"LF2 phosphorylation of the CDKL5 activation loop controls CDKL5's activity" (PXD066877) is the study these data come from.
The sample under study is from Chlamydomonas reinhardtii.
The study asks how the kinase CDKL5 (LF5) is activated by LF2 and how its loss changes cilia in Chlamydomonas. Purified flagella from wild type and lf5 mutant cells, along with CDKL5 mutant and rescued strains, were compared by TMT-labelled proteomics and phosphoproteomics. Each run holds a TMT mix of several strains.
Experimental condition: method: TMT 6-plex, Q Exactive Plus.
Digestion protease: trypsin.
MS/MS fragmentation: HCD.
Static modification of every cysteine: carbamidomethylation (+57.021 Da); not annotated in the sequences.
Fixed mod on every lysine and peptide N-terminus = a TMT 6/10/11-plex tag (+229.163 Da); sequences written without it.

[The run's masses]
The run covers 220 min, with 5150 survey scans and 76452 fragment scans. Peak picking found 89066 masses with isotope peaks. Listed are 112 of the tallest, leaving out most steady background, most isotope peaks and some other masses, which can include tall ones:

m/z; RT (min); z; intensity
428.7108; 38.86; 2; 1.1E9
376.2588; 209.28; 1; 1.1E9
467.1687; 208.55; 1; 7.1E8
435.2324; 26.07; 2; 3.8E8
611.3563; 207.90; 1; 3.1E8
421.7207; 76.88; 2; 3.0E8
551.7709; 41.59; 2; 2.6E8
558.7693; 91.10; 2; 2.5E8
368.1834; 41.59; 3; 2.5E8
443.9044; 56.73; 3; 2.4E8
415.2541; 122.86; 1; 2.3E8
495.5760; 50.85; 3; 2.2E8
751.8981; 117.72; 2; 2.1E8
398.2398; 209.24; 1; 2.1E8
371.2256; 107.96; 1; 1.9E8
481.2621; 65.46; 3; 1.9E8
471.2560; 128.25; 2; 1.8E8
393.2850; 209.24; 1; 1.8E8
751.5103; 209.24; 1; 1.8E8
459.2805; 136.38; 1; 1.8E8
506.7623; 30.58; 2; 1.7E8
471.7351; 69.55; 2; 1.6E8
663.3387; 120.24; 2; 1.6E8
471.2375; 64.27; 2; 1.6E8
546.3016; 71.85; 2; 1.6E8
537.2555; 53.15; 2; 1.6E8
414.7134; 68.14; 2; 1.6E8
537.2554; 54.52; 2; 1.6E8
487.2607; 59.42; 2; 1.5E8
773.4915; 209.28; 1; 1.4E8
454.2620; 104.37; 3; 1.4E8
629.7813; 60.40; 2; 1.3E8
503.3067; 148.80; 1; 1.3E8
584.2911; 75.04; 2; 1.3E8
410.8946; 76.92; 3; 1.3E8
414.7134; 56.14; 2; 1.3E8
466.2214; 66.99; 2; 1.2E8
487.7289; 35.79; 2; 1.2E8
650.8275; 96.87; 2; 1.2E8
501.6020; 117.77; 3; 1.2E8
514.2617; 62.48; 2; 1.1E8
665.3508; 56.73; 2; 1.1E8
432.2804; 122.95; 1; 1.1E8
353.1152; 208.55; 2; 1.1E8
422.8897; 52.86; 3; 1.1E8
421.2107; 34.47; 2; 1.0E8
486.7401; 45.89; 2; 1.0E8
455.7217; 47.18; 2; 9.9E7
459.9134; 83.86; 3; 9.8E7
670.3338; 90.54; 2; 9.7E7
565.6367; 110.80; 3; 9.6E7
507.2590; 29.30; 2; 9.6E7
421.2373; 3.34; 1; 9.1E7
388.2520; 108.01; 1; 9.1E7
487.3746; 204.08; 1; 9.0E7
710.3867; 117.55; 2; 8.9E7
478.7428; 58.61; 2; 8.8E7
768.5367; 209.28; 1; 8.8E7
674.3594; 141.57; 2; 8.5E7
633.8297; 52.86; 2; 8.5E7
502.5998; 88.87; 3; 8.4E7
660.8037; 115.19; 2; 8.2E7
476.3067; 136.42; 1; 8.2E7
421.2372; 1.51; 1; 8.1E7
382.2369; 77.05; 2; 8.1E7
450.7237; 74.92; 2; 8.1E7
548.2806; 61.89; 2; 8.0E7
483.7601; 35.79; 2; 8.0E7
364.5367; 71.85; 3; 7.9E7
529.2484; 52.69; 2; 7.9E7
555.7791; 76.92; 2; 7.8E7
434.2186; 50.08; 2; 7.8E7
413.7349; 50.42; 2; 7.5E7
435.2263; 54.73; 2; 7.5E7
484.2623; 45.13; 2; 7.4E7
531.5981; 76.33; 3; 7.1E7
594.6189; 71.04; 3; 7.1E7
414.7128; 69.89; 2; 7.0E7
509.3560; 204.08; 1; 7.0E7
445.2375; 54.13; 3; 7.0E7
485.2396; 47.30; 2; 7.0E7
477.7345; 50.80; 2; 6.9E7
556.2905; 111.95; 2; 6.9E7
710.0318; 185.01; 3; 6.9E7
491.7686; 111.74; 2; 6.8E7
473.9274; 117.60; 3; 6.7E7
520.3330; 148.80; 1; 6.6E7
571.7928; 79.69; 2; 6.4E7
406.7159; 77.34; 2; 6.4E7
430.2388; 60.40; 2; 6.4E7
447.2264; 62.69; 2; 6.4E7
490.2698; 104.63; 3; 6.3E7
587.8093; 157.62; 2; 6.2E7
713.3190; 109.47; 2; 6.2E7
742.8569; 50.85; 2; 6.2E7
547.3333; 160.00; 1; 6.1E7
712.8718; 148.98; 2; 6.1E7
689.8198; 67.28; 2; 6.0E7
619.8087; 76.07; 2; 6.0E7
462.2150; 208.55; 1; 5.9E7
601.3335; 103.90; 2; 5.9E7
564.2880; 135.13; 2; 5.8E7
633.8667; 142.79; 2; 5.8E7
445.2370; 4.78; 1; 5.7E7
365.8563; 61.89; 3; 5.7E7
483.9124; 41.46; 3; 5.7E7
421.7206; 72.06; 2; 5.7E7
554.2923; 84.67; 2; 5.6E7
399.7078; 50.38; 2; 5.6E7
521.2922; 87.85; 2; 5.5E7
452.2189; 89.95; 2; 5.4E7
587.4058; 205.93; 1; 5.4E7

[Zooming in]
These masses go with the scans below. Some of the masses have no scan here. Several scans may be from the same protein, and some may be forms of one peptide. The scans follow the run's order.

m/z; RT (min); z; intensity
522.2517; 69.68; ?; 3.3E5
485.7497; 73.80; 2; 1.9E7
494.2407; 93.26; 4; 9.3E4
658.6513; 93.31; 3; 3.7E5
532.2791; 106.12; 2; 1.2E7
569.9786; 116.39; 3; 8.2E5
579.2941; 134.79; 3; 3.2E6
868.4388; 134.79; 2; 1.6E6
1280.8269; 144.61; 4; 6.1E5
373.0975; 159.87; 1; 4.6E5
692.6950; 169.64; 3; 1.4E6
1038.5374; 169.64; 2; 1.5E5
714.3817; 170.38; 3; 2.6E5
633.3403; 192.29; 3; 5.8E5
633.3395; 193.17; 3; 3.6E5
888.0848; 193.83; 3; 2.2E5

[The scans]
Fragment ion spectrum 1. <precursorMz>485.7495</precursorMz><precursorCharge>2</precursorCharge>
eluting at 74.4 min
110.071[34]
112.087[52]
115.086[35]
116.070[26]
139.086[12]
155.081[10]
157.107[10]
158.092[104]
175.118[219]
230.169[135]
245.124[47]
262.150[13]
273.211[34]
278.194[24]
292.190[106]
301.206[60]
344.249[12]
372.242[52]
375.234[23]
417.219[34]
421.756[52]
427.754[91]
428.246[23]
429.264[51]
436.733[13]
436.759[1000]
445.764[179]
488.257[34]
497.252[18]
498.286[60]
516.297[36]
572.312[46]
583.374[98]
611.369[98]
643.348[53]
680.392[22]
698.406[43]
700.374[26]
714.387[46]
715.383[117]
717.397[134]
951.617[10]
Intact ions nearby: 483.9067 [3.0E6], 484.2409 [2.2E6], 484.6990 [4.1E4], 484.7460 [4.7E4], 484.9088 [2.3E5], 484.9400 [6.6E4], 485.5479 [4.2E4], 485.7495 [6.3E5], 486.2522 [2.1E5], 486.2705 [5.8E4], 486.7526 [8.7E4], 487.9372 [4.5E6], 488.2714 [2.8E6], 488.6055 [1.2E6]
Call: AAGS[Phospho]LSR (99%)
Protein: Protein kinase domain-containing protein (CHLRE_03g164250v5, A0A2K3DWM0)
Labelled peaks: p-H3PO4++ = 436.759, y1 = 175.118, cleaved tag = 230.169, y1-NH3 = 158.092, b5-H3PO4 = 611.369, b1 = 301.206, b4-H3PO4 = 498.286, R-NH3 immonium = 112.087, b2 = 372.242, b3 = 429.264, y2-NH3 = 245.124, y6-H3PO4 = 572.312, b6-H3PO4 = 698.406, a1 = 273.211, y3 = 375.234, y2 = 262.150, a2 = 344.249, y1-H2O = 157.107

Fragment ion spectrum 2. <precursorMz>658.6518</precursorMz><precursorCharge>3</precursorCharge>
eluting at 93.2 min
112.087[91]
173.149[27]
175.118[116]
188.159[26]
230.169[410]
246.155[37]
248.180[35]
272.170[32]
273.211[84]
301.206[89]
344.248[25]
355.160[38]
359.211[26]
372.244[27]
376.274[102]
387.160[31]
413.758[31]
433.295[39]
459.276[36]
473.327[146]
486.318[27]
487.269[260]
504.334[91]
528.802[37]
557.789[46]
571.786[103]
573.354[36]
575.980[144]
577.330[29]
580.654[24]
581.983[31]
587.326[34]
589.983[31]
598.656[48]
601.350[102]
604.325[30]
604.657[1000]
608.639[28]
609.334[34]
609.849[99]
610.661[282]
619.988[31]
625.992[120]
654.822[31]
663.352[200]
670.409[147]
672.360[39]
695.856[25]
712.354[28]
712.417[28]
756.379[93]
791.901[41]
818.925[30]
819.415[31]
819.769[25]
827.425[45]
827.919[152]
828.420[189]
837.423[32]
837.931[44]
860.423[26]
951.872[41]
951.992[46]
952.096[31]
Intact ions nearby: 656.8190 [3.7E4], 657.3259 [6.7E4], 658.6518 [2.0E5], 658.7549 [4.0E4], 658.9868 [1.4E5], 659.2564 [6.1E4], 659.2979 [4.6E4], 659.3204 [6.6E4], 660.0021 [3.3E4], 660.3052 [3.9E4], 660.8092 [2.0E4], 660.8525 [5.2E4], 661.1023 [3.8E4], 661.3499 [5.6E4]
Call: AADGM[Oxidation]ETERPS[Phospho]AGK (99%)
Protein: Protein kinase domain-containing protein (CHLRE_03g164250v5, A0A2K3DWM0)
Labelled peaks: cleaved tag = 230.169, b3 = 487.269, y5-H3PO4 = 670.409, p-H3PO4+++ = 625.992, y1 = 376.274, y3 = 504.334, R-NH3 immonium = 112.087, b1 = 301.206, a1 = 273.211, y2 = 433.295, y8-H3PO4++ = 528.802, a3 = 459.276, y4-H3PO4 = 573.354, y6-H3PO4++ = 413.758, b2 = 372.244, a2 = 344.248

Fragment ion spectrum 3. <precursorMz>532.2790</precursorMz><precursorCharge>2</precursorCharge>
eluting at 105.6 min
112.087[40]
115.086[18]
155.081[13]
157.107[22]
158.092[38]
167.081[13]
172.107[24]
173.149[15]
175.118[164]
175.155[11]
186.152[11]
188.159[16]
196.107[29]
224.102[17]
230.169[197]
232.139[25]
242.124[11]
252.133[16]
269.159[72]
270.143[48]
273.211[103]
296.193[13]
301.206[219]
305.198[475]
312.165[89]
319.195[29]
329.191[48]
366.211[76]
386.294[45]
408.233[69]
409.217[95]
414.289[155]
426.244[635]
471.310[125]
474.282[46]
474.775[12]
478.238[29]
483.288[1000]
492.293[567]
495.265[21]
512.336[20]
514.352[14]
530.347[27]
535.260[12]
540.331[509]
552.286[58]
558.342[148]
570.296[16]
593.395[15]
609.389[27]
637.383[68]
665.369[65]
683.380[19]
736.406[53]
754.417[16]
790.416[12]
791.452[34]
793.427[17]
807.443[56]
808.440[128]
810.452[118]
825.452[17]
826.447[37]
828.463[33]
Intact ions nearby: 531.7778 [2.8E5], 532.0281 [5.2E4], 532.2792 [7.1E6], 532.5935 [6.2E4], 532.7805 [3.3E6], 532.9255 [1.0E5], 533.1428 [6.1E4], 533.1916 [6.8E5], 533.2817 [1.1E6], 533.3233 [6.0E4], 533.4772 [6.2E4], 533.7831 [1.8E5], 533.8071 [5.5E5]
Call: ALGS[Phospho]PPGR (99%)
Protein: Protein kinase domain-containing protein (CHLRE_03g164250v5, A0A2K3DWM0)
Labelled peaks: p-H3PO4++ = 483.288, y4 = 426.244, b4-H3PO4 = 540.331, b1 = 301.206, cleaved tag = 230.169, y1 = 175.118, b2 = 414.289, b3 = 471.310, a1 = 273.211, y4-NH3 = 409.217, y3-NH3 = 312.165, y4-H2O = 408.233, b5-H3PO4 = 637.383, y7-H3PO4 = 665.369, y6-H3PO4 = 552.286, y3 = 329.191, a2 = 386.294, R-NH3 immonium = 112.087, y1-NH3 = 158.092, b7-H3PO4 = 791.452, y2 = 232.139, y1-H2O = 157.107, y5-H3PO4 = 495.265, int(PPG) = 252.133, int(PG) = 155.081

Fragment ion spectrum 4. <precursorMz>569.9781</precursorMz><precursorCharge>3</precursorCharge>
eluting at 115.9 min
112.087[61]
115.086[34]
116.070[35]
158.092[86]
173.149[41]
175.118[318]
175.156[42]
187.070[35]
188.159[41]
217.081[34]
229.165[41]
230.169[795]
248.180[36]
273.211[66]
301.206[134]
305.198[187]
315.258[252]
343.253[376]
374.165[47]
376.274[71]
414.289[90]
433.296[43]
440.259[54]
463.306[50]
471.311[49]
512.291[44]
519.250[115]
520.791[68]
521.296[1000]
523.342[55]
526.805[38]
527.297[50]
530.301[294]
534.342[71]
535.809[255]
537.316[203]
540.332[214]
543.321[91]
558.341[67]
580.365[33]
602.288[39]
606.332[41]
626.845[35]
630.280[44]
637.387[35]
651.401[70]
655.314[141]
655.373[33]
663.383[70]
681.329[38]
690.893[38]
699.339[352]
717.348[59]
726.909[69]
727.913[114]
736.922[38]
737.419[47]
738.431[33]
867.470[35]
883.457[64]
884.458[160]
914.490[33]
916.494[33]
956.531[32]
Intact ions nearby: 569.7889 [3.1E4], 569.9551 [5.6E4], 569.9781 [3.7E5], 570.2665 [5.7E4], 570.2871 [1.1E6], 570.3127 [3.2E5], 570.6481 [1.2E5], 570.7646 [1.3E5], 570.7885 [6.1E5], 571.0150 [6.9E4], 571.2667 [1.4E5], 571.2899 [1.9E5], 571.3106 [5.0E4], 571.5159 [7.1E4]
Compared with scan 3, the neutral mass is about 644.37 Da heavier. Shared peaks include that scan's b1, b2 and b3.
Call: ALGS[Phospho]PPGREASK (99%)
Protein: Protein kinase domain-containing protein (CHLRE_03g164250v5, A0A2K3DWM0)
Labelled peaks: cleaved tag = 230.169, y8++ = 535.809, b4-H3PO4 = 540.332, p-H3PO4+++ = 537.316, b1 = 301.206, b2 = 414.289, y3 = 534.342, y1 = 376.274, y4 = 663.383, a1 = 273.211, R-NH3 immonium = 112.087, b5-H2O = 717.348, y8-NH3++ = 527.297, y2 = 463.306, b3 = 471.311, y8-H2O++ = 526.805, b5-H3PO4 = 637.387, y11-H3PO4++ = 655.373, y7-NH3 = 956.531

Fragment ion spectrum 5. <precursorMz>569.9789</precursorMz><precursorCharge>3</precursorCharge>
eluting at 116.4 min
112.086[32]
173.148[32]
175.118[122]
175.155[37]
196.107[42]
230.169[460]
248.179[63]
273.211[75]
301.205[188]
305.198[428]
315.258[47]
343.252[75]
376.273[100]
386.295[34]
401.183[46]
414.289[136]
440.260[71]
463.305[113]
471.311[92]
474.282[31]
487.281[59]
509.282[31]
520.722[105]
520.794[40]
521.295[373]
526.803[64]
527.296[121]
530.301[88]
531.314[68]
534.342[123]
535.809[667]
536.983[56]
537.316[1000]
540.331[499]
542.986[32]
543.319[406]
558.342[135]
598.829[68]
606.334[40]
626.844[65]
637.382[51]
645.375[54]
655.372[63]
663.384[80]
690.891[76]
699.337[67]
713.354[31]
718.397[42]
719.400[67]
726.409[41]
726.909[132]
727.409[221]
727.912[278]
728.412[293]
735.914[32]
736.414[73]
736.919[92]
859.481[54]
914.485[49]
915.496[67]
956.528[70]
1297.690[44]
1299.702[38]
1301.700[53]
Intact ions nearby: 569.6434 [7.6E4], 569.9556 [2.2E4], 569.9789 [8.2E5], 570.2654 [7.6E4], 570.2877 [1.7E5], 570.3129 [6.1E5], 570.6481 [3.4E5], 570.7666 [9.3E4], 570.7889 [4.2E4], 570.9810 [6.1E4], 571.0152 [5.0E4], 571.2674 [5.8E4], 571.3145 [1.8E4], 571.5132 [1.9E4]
Same precursor as scan 4. The peaks in common include that scan's b1, b2, b3, y1, y2, y3, y4 and y8++.
Call: ALGS[Phospho]PPGREASK (99%)
Protein: Protein kinase domain-containing protein (CHLRE_03g164250v5, A0A2K3DWM0)
Labelled peaks: p-H3PO4+++ = 537.316, y8++ = 535.809, b4-H3PO4 = 540.331, cleaved tag = 230.169, b1 = 301.205, b2 = 414.289, y3 = 534.342, y8-NH3++ = 527.296, y2 = 463.305, y1 = 376.273, b3 = 471.311, y4 = 663.384, a1 = 273.211, y7-NH3 = 956.528, y10-H3PO4++ = 598.829, y8-H2O++ = 526.803, y11-H3PO4++ = 655.372, y7++ = 487.281, y4-H2O = 645.375, y6-NH3 = 859.481, b5-H3PO4 = 637.382, a2 = 386.295, R-NH3 immonium = 112.086, b8-H3PO4++ = 474.282

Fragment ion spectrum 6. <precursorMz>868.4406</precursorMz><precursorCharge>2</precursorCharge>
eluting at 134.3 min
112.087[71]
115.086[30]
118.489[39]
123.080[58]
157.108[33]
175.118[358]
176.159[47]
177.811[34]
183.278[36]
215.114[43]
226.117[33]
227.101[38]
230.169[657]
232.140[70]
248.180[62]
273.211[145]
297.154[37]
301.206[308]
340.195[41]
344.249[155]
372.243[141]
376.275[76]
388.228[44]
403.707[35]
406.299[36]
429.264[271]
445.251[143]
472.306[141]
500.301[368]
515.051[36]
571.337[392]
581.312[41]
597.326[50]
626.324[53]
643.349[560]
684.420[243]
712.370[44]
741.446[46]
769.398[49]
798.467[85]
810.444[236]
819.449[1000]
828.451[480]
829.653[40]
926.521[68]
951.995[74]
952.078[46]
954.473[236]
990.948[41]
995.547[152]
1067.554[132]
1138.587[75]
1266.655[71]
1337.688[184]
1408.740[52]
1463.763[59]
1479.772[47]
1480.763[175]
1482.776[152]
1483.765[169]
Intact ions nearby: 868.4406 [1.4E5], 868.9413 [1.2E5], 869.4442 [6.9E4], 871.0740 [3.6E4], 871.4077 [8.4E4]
Call: AAGAALGGAGS[Phospho]PTGGVGR (99%)
Protein: Protein kinase domain-containing protein (CHLRE_03g164250v5, A0A2K3DWM0)
Labelled peaks: p-H3PO4++ = 819.449, cleaved tag = 230.169, y7 = 643.349, b5 = 571.337, b4 = 500.301, y1 = 175.118, b1 = 301.206, b3 = 429.264, b6 = 684.420, y12-H3PO4 = 954.473, y17-H3PO4 = 1337.688, a2 = 344.249, b11-H3PO4 = 995.547, a1 = 273.211, y5 = 445.251, b2 = 372.243, a4 = 472.306, y13-H3PO4 = 1067.554, b8 = 798.467, y14-H3PO4 = 1138.587, R-NH3 immonium = 112.087, y16-H3PO4 = 1266.655, y2 = 232.140, b10 = 926.521, b17-H3PO4 = 1463.763, y7-NH3 = 626.324, y9-H3PO4 = 769.398, b7 = 741.446, y8-H3PO4 = 712.370, y4 = 388.228, y2-NH3 = 215.114, y1-H2O = 157.108

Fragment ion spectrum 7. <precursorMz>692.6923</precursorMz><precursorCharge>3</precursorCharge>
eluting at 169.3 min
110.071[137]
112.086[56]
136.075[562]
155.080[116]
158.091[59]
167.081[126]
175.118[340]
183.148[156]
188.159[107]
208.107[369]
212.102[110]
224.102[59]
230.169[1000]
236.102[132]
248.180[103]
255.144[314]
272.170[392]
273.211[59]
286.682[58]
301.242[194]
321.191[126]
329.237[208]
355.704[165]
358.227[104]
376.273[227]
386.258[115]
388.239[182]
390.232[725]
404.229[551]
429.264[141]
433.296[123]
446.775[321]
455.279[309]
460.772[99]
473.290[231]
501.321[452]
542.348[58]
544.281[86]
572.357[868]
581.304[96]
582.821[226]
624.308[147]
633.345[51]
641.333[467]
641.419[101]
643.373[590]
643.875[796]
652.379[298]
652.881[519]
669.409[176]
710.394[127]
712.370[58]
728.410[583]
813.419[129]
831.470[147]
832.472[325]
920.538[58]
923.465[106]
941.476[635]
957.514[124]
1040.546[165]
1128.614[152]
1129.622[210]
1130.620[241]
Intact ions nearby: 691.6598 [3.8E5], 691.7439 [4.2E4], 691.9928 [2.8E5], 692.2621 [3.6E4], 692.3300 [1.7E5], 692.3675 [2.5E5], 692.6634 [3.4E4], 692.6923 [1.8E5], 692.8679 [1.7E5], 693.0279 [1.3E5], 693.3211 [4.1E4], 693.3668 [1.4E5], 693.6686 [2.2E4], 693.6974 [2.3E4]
Call: SALAS[Phospho]SPLVGATAPGSGPAR (50%); SALASS[Phospho]PLVGATAPGSGPAR (40%)
The fragments leave the site open.
Protein: Protein kinase domain-containing protein (CHLRE_03g164250v5, A0A2K3DWM0)
Labelled peaks (top candidate): cleaved tag = 230.169, b4 = 572.357, y11 = 941.476, b6-H3PO4 = 728.410, y7 = 641.333, b3 = 501.321, y1 = 175.118, b2 = 388.239, y12 = 1040.546, y7-NH3 = 624.308, y9 = 813.419, y11-H2O = 923.465, y6 = 544.281, y1-NH3 = 158.091, y8 = 712.370, R-NH3 immonium = 112.086

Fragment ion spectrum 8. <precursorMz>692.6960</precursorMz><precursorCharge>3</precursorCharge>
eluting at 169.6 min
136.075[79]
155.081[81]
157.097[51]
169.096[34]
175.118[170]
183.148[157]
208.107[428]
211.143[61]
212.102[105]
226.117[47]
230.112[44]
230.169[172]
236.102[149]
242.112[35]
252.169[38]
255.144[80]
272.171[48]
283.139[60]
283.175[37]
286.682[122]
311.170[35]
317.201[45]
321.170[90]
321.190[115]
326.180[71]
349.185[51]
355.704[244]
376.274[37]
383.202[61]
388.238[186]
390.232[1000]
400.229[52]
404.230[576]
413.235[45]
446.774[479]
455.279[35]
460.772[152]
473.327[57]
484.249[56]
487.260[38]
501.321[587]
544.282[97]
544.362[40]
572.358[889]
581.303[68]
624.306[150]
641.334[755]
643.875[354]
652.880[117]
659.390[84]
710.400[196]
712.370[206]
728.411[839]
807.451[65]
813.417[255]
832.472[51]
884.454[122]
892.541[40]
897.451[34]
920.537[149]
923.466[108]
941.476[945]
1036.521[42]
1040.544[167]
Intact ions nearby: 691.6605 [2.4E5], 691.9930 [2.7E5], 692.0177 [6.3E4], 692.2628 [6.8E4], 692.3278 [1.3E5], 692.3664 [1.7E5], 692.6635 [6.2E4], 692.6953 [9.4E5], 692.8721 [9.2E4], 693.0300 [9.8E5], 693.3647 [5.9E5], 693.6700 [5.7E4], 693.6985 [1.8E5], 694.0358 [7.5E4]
Call: SALASS[Phospho]PLVGATAPGSGPAR (95%)
Protein: Protein kinase domain-containing protein (CHLRE_03g164250v5, A0A2K3DWM0)
Labelled peaks: y11 = 941.476, b4 = 572.358, b6-H3PO4 = 728.411, y7 = 641.334, b3 = 501.321, y9 = 813.417, y8 = 712.370, b2 = 388.238, cleaved tag = 230.169, y1 = 175.118, y12 = 1040.544, int(PL-CO) = 183.148, y7-NH3 = 624.306, y10 = 884.454, y11-H2O = 923.466, int(GAT-H2O) = 212.102, y6 = 544.282, y7++ = 321.170, b5 = 659.390, int(PG) = 155.081, y3-NH3 = 326.180, int(PL) = 211.143, y4-NH3 = 383.202, a3 = 473.327, y4 = 400.229, int(VG) = 157.097, int(APG) = 226.117, b1 = 317.201, int(GAT) = 230.112, b8 = 1036.521, a4 = 544.362, y5 = 487.260, int(PGS) = 242.112, int(AP) = 169.096

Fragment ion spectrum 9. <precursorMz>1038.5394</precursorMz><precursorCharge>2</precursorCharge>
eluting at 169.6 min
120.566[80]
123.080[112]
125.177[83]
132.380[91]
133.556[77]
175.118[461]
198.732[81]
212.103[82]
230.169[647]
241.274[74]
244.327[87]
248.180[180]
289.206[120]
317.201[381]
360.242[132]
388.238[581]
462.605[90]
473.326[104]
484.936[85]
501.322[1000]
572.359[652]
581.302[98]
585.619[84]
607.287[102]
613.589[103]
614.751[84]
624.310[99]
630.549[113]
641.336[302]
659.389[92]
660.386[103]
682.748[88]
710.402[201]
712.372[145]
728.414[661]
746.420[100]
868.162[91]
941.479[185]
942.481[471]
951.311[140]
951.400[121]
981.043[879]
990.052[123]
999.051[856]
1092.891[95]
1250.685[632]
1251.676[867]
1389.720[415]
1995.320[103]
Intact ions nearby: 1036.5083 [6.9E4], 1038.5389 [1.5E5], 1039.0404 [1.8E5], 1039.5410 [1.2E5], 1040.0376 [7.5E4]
The same neutral mass as scan 8, at another charge and at about the same time. The peaks in common include scan 8's b2, b3, b4, b5, y1, y7, y8 and y11.
Call: SALASS[Phospho]PLVGATAPGSGPAR (98%)
Protein: Protein kinase domain-containing protein (CHLRE_03g164250v5, A0A2K3DWM0)
Labelled peaks: b3 = 501.322, b6-H3PO4 = 728.414, b4 = 572.359, cleaved tag = 230.169, y14 = 1250.685, b2 = 388.238, y1 = 175.118, b1 = 317.201, y7 = 641.336, y11 = 941.479, y8 = 712.372, a2 = 360.242, a1 = 289.206, a3 = 473.326, y7-NH3 = 624.310, b5 = 659.389

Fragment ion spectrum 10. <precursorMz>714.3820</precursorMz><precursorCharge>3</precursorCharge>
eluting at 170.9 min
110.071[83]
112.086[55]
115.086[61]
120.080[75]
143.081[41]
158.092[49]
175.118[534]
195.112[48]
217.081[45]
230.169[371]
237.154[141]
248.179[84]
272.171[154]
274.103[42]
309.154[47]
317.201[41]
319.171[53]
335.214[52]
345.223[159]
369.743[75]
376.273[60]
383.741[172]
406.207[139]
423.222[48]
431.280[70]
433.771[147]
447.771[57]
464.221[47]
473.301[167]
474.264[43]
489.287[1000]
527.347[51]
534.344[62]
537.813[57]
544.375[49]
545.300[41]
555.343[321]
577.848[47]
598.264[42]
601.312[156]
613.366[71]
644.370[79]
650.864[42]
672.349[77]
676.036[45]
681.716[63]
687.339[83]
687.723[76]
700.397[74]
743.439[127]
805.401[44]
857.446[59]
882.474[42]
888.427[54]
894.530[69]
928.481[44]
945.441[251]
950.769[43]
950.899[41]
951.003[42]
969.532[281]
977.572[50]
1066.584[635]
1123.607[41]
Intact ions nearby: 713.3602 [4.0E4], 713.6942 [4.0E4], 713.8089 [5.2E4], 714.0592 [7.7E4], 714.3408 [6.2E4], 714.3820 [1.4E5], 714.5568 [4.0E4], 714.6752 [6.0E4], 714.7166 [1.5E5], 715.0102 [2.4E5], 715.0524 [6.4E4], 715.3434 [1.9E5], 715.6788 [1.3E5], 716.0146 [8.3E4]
Call: SRVPPQT[Phospho]PPEVVAEVAR (99%)
Protein: Protein kinase domain-containing protein (CHLRE_03g164250v5, A0A2K3DWM0)
Labelled peaks: b7-H3PO4++ = 489.287, y10 = 1066.584, y1 = 175.118, cleaved tag = 230.169, b3-NH3 = 555.343, y9 = 969.532, b5++ = 383.741, b2 = 473.301, y3 = 345.223, b2++ = 237.154, y7 = 743.439, y6 = 644.370, b11-H3PO4++ = 700.397, b6 = 894.530, p-H3PO4+++ = 681.716, b6++ = 447.771, b8-H3PO4++ = 537.813, R-NH3 immonium = 112.086, b4++ = 335.214, b7-H3PO4 = 977.572, a3 = 544.375, y1-NH3 = 158.092, int(PPEV) = 423.222, int(PP) = 195.112, y4 = 474.264, b10-H3PO4++ = 650.864, y5 = 545.300, b1 = 317.201

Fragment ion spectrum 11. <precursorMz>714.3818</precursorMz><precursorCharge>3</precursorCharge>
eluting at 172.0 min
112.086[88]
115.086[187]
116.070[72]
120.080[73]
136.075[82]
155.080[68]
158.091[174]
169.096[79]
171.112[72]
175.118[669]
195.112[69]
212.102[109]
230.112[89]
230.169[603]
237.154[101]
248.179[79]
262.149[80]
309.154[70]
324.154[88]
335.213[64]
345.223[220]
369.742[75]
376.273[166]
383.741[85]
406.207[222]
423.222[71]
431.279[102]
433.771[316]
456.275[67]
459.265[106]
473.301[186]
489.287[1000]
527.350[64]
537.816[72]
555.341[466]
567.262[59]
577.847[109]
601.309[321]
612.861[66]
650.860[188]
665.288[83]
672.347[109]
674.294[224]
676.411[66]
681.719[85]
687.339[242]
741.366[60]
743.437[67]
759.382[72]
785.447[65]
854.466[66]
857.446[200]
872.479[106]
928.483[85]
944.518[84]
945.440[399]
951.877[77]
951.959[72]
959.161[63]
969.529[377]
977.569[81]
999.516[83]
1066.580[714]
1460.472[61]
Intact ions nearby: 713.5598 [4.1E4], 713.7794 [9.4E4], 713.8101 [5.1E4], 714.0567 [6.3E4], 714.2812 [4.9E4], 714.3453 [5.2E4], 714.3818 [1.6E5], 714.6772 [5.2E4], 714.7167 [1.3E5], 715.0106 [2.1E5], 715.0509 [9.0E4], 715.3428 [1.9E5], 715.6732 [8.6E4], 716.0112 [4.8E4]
Same precursor as scan 10. Shared peaks include scan 10's b2++, b4++, b5++, y1, y3, y7, y9 and y10.
Call: SRVPPQT[Phospho]PPEVVAEVAR (99%)
Protein: Protein kinase domain-containing protein (CHLRE_03g164250v5, A0A2K3DWM0)
Labelled peaks: b7-H3PO4++ = 489.287, y10 = 1066.580, y1 = 175.118, cleaved tag = 230.169, b3-NH3 = 555.341, y9 = 969.529, y3 = 345.223, b10-H3PO4++ = 650.860, b2 = 473.301, y1-NH3 = 158.091, y8 = 872.479, b2++ = 237.154, int(PPE) = 324.154, R-NH3 immonium = 112.086, p-H3PO4+++ = 681.719, b5++ = 383.741, b7-H3PO4 = 977.569, int(VA) = 171.112, b8-H3PO4++ = 537.816, int(PPEV) = 423.222, int(PP) = 195.112, y7 = 743.437, b2-NH3 = 456.275, y8-H2O = 854.466, b13-H3PO4++ = 785.447, b4++ = 335.213

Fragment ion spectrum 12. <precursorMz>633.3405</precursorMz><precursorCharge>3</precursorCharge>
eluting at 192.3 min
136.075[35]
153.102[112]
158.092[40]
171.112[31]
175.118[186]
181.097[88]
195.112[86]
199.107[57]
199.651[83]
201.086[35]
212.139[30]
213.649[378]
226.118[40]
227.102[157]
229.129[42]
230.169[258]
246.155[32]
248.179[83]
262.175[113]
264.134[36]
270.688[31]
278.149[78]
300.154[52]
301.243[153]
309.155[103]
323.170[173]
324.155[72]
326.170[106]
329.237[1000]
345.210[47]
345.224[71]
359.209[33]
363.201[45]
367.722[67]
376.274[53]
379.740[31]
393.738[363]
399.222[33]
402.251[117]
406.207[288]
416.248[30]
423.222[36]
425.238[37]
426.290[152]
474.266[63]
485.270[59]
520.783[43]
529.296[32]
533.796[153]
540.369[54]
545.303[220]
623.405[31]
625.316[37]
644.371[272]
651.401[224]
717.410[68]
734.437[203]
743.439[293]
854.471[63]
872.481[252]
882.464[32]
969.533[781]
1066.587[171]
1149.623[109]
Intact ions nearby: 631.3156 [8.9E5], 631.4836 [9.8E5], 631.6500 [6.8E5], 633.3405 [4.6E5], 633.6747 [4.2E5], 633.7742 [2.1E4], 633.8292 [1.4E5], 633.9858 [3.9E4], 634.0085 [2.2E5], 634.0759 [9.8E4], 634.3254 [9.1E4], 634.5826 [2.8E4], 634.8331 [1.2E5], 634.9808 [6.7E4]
Compared with scan 11, the neutral mass is about 243.12 Da lighter. Shared peaks include scan 11's y1, y3, y7, y8, y9 and y10.
Call: VPPQT[Phospho]PPEVVAEVAR (99%)
Protein: Protein kinase domain-containing protein (CHLRE_03g164250v5, A0A2K3DWM0)
Labelled peaks: b1 = 329.237, y9 = 969.533, y7 = 743.439, y6 = 644.371, cleaved tag = 230.169, y8 = 872.481, b4 = 651.401, y5 = 545.303, b5-H3PO4 = 734.437, y1 = 175.118, int(PPQ) = 323.170, y10 = 1066.587, int(PE) = 227.102, y10++ = 533.796, a1 = 301.243, b2 = 426.290, y11-H3PO4 = 1149.623, int(PEV) = 326.170, int(PP) = 195.112, int(PPE) = 324.155, y3 = 345.224, y8-H2O = 854.471, y4 = 474.266, y9++ = 485.270, int(PE-CO) = 199.107, int(VAE) = 300.154, y2-NH3 = 229.129, int(PQ) = 226.118, y1-NH3 = 158.092, int(PEVVAE) = 625.316, int(PEVV) = 425.238, int(PPEV) = 423.222, int(AE) = 201.086, int(EVVA) = 399.222, y2 = 246.155, int(VA) = 171.112, a4 = 623.405

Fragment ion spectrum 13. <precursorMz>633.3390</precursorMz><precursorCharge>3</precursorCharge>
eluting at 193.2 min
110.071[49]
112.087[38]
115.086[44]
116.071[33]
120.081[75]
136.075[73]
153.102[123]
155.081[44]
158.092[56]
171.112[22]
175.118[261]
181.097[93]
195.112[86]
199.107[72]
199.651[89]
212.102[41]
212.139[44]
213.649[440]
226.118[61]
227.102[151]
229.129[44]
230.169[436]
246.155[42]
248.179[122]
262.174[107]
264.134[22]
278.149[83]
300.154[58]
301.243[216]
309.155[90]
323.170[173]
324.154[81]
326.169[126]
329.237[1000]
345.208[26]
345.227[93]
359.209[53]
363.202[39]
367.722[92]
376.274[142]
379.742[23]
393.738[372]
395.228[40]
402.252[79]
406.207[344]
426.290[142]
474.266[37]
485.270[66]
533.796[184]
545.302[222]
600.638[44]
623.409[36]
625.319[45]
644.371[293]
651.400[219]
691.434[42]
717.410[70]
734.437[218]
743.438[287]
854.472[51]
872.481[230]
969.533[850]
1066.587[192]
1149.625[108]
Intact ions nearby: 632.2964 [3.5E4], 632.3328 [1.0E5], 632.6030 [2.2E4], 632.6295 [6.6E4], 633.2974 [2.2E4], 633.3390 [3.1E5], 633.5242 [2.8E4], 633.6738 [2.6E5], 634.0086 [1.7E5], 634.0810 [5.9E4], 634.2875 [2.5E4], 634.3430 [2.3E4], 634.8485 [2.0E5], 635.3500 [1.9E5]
The same precursor as scan 12. Shared peaks include scan 12's y5, y6, y7, y8, y9, y9++, y10 and y10++.
Call: VPPQT[Phospho]PPEVVAEVAR (99%)
Protein: Protein kinase domain-containing protein (CHLRE_03g164250v5, A0A2K3DWM0)
Labelled peaks: b1 = 329.237, y9 = 969.533, cleaved tag = 230.169, y6 = 644.371, y7 = 743.438, y1 = 175.118, y8 = 872.481, y5 = 545.302, b4 = 651.400, b5-H3PO4 = 734.437, a1 = 301.243, y10 = 1066.587, y10++ = 533.796, int(PPQ) = 323.170, int(PE) = 227.102, b2 = 426.290, int(PEV) = 326.169, y11-H3PO4 = 1149.625, y3 = 345.227, int(PP) = 195.112, int(PPE) = 324.154, int(PE-CO) = 199.107, y9++ = 485.270, int(PQ) = 226.118, int(VAE) = 300.154, y1-NH3 = 158.092, y8-H2O = 854.472, int(PEVVAE) = 625.319, y2-NH3 = 229.129, y2 = 246.155, R-NH3 immonium = 112.087, y4 = 474.266, a4 = 623.409, int(VA) = 171.112

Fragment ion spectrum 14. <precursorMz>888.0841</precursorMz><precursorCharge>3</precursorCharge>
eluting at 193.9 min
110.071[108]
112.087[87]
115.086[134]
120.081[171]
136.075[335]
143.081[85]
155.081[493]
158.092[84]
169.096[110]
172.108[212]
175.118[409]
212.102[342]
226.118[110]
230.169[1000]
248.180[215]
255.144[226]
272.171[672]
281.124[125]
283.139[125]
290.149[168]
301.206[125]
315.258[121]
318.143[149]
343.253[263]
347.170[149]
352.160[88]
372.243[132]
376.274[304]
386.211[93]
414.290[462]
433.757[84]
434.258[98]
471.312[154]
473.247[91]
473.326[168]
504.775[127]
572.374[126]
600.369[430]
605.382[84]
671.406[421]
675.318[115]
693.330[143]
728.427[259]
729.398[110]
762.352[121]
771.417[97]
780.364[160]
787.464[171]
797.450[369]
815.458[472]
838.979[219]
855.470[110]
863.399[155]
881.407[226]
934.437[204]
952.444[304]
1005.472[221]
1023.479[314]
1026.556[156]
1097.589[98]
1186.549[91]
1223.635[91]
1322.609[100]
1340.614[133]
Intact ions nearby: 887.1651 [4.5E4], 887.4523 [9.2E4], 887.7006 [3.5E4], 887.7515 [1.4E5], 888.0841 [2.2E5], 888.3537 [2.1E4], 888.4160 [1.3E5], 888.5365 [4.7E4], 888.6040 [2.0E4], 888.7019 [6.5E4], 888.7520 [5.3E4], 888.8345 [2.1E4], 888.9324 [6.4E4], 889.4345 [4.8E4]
Call: LAWAGSPGGAS[Phospho]GPGYAATSGYGGSPR isolated at M+1 (99%)
Protein: Protein kinase domain-containing protein (CHLRE_03g164250v5, A0A2K3DWM0)
Labelled peaks: cleaved tag = 230.169, y2 = 272.171, int(PG) = 155.081, b6 = 815.458, b2 = 414.290, b3 = 600.369, b4 = 671.406, y1 = 175.118, b6-H2O = 797.450, int(PGG) = 212.102, Y immonium = 136.075, y11 = 1023.479, y10 = 952.444, b1 = 343.253, b5 = 728.427, y2-NH3 = 255.144, y9 = 881.407, y11-H2O = 1005.472, y10-H2O = 934.437, a6 = 787.464, y8 = 780.364, b9 = 1026.556, y9-H2O = 863.399, int(PGY) = 318.143, y7++ = 347.170, y7 = 693.330, int(AA-CO) = 115.086, y14 = 1340.614, a3 = 572.374, int(PGGA) = 283.139, a1 = 315.258, y8-H2O = 762.352, y7-H2O = 675.318, y14-H2O = 1322.609, b10 = 1097.589, y12 = 1186.549, b12-H3PO4 = 1223.635, y5 = 473.247, R-NH3 immonium = 112.087, int(AA) = 143.081, y1-NH3 = 158.092

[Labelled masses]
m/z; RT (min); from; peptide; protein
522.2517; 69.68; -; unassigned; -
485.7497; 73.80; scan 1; AAGS[Phospho]LSR; Protein kinase domain-containing protein (A0A2K3DWM0)
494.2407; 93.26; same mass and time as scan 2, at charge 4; AADGM[Oxidation]ETERPS[Phospho]AGK; Protein kinase domain-containing protein (A0A2K3DWM0)
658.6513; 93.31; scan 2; AADGM[Oxidation]ETERPS[Phospho]AGK; Protein kinase domain-containing protein (A0A2K3DWM0)
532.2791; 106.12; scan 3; ALGS[Phospho]PPGR; Protein kinase domain-containing protein (A0A2K3DWM0)
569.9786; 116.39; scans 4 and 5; ALGS[Phospho]PPGREASK; Protein kinase domain-containing protein (A0A2K3DWM0)
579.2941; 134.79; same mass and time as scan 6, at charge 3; AAGAALGGAGS[Phospho]PTGGVGR; Protein kinase domain-containing protein (A0A2K3DWM0)
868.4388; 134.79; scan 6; AAGAALGGAGS[Phospho]PTGGVGR; Protein kinase domain-containing protein (A0A2K3DWM0)
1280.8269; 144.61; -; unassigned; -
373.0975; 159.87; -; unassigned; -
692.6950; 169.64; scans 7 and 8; SALASS[Phospho]PLVGATAPGSGPAR; Protein kinase domain-containing protein (A0A2K3DWM0)
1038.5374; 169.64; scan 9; SALASS[Phospho]PLVGATAPGSGPAR; Protein kinase domain-containing protein (A0A2K3DWM0)
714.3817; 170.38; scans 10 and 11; SRVPPQT[Phospho]PPEVVAEVAR; Protein kinase domain-containing protein (A0A2K3DWM0)
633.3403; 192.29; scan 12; VPPQT[Phospho]PPEVVAEVAR; Protein kinase domain-containing protein (A0A2K3DWM0)
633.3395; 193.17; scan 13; VPPQT[Phospho]PPEVVAEVAR; Protein kinase domain-containing protein (A0A2K3DWM0)
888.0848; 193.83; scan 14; LAWAGSPGGAS[Phospho]GPGYAATSGYGGSPR isolated at M+1; Protein kinase domain-containing protein (A0A2K3DWM0)

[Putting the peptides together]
- Scans 1, 2, 3, 4, 5, 6, 7, 8, 9, 10, 11, 12, 13 and 14: 9 peptides of Protein kinase domain-containing protein (CHLRE_03g164250v5, A0A2K3DWM0). These scans cover residues 230-255, 440-456, 546-563, 1468-1479, 1909-1915, 1923-1942 and 2068-2081 of its 2094 residues.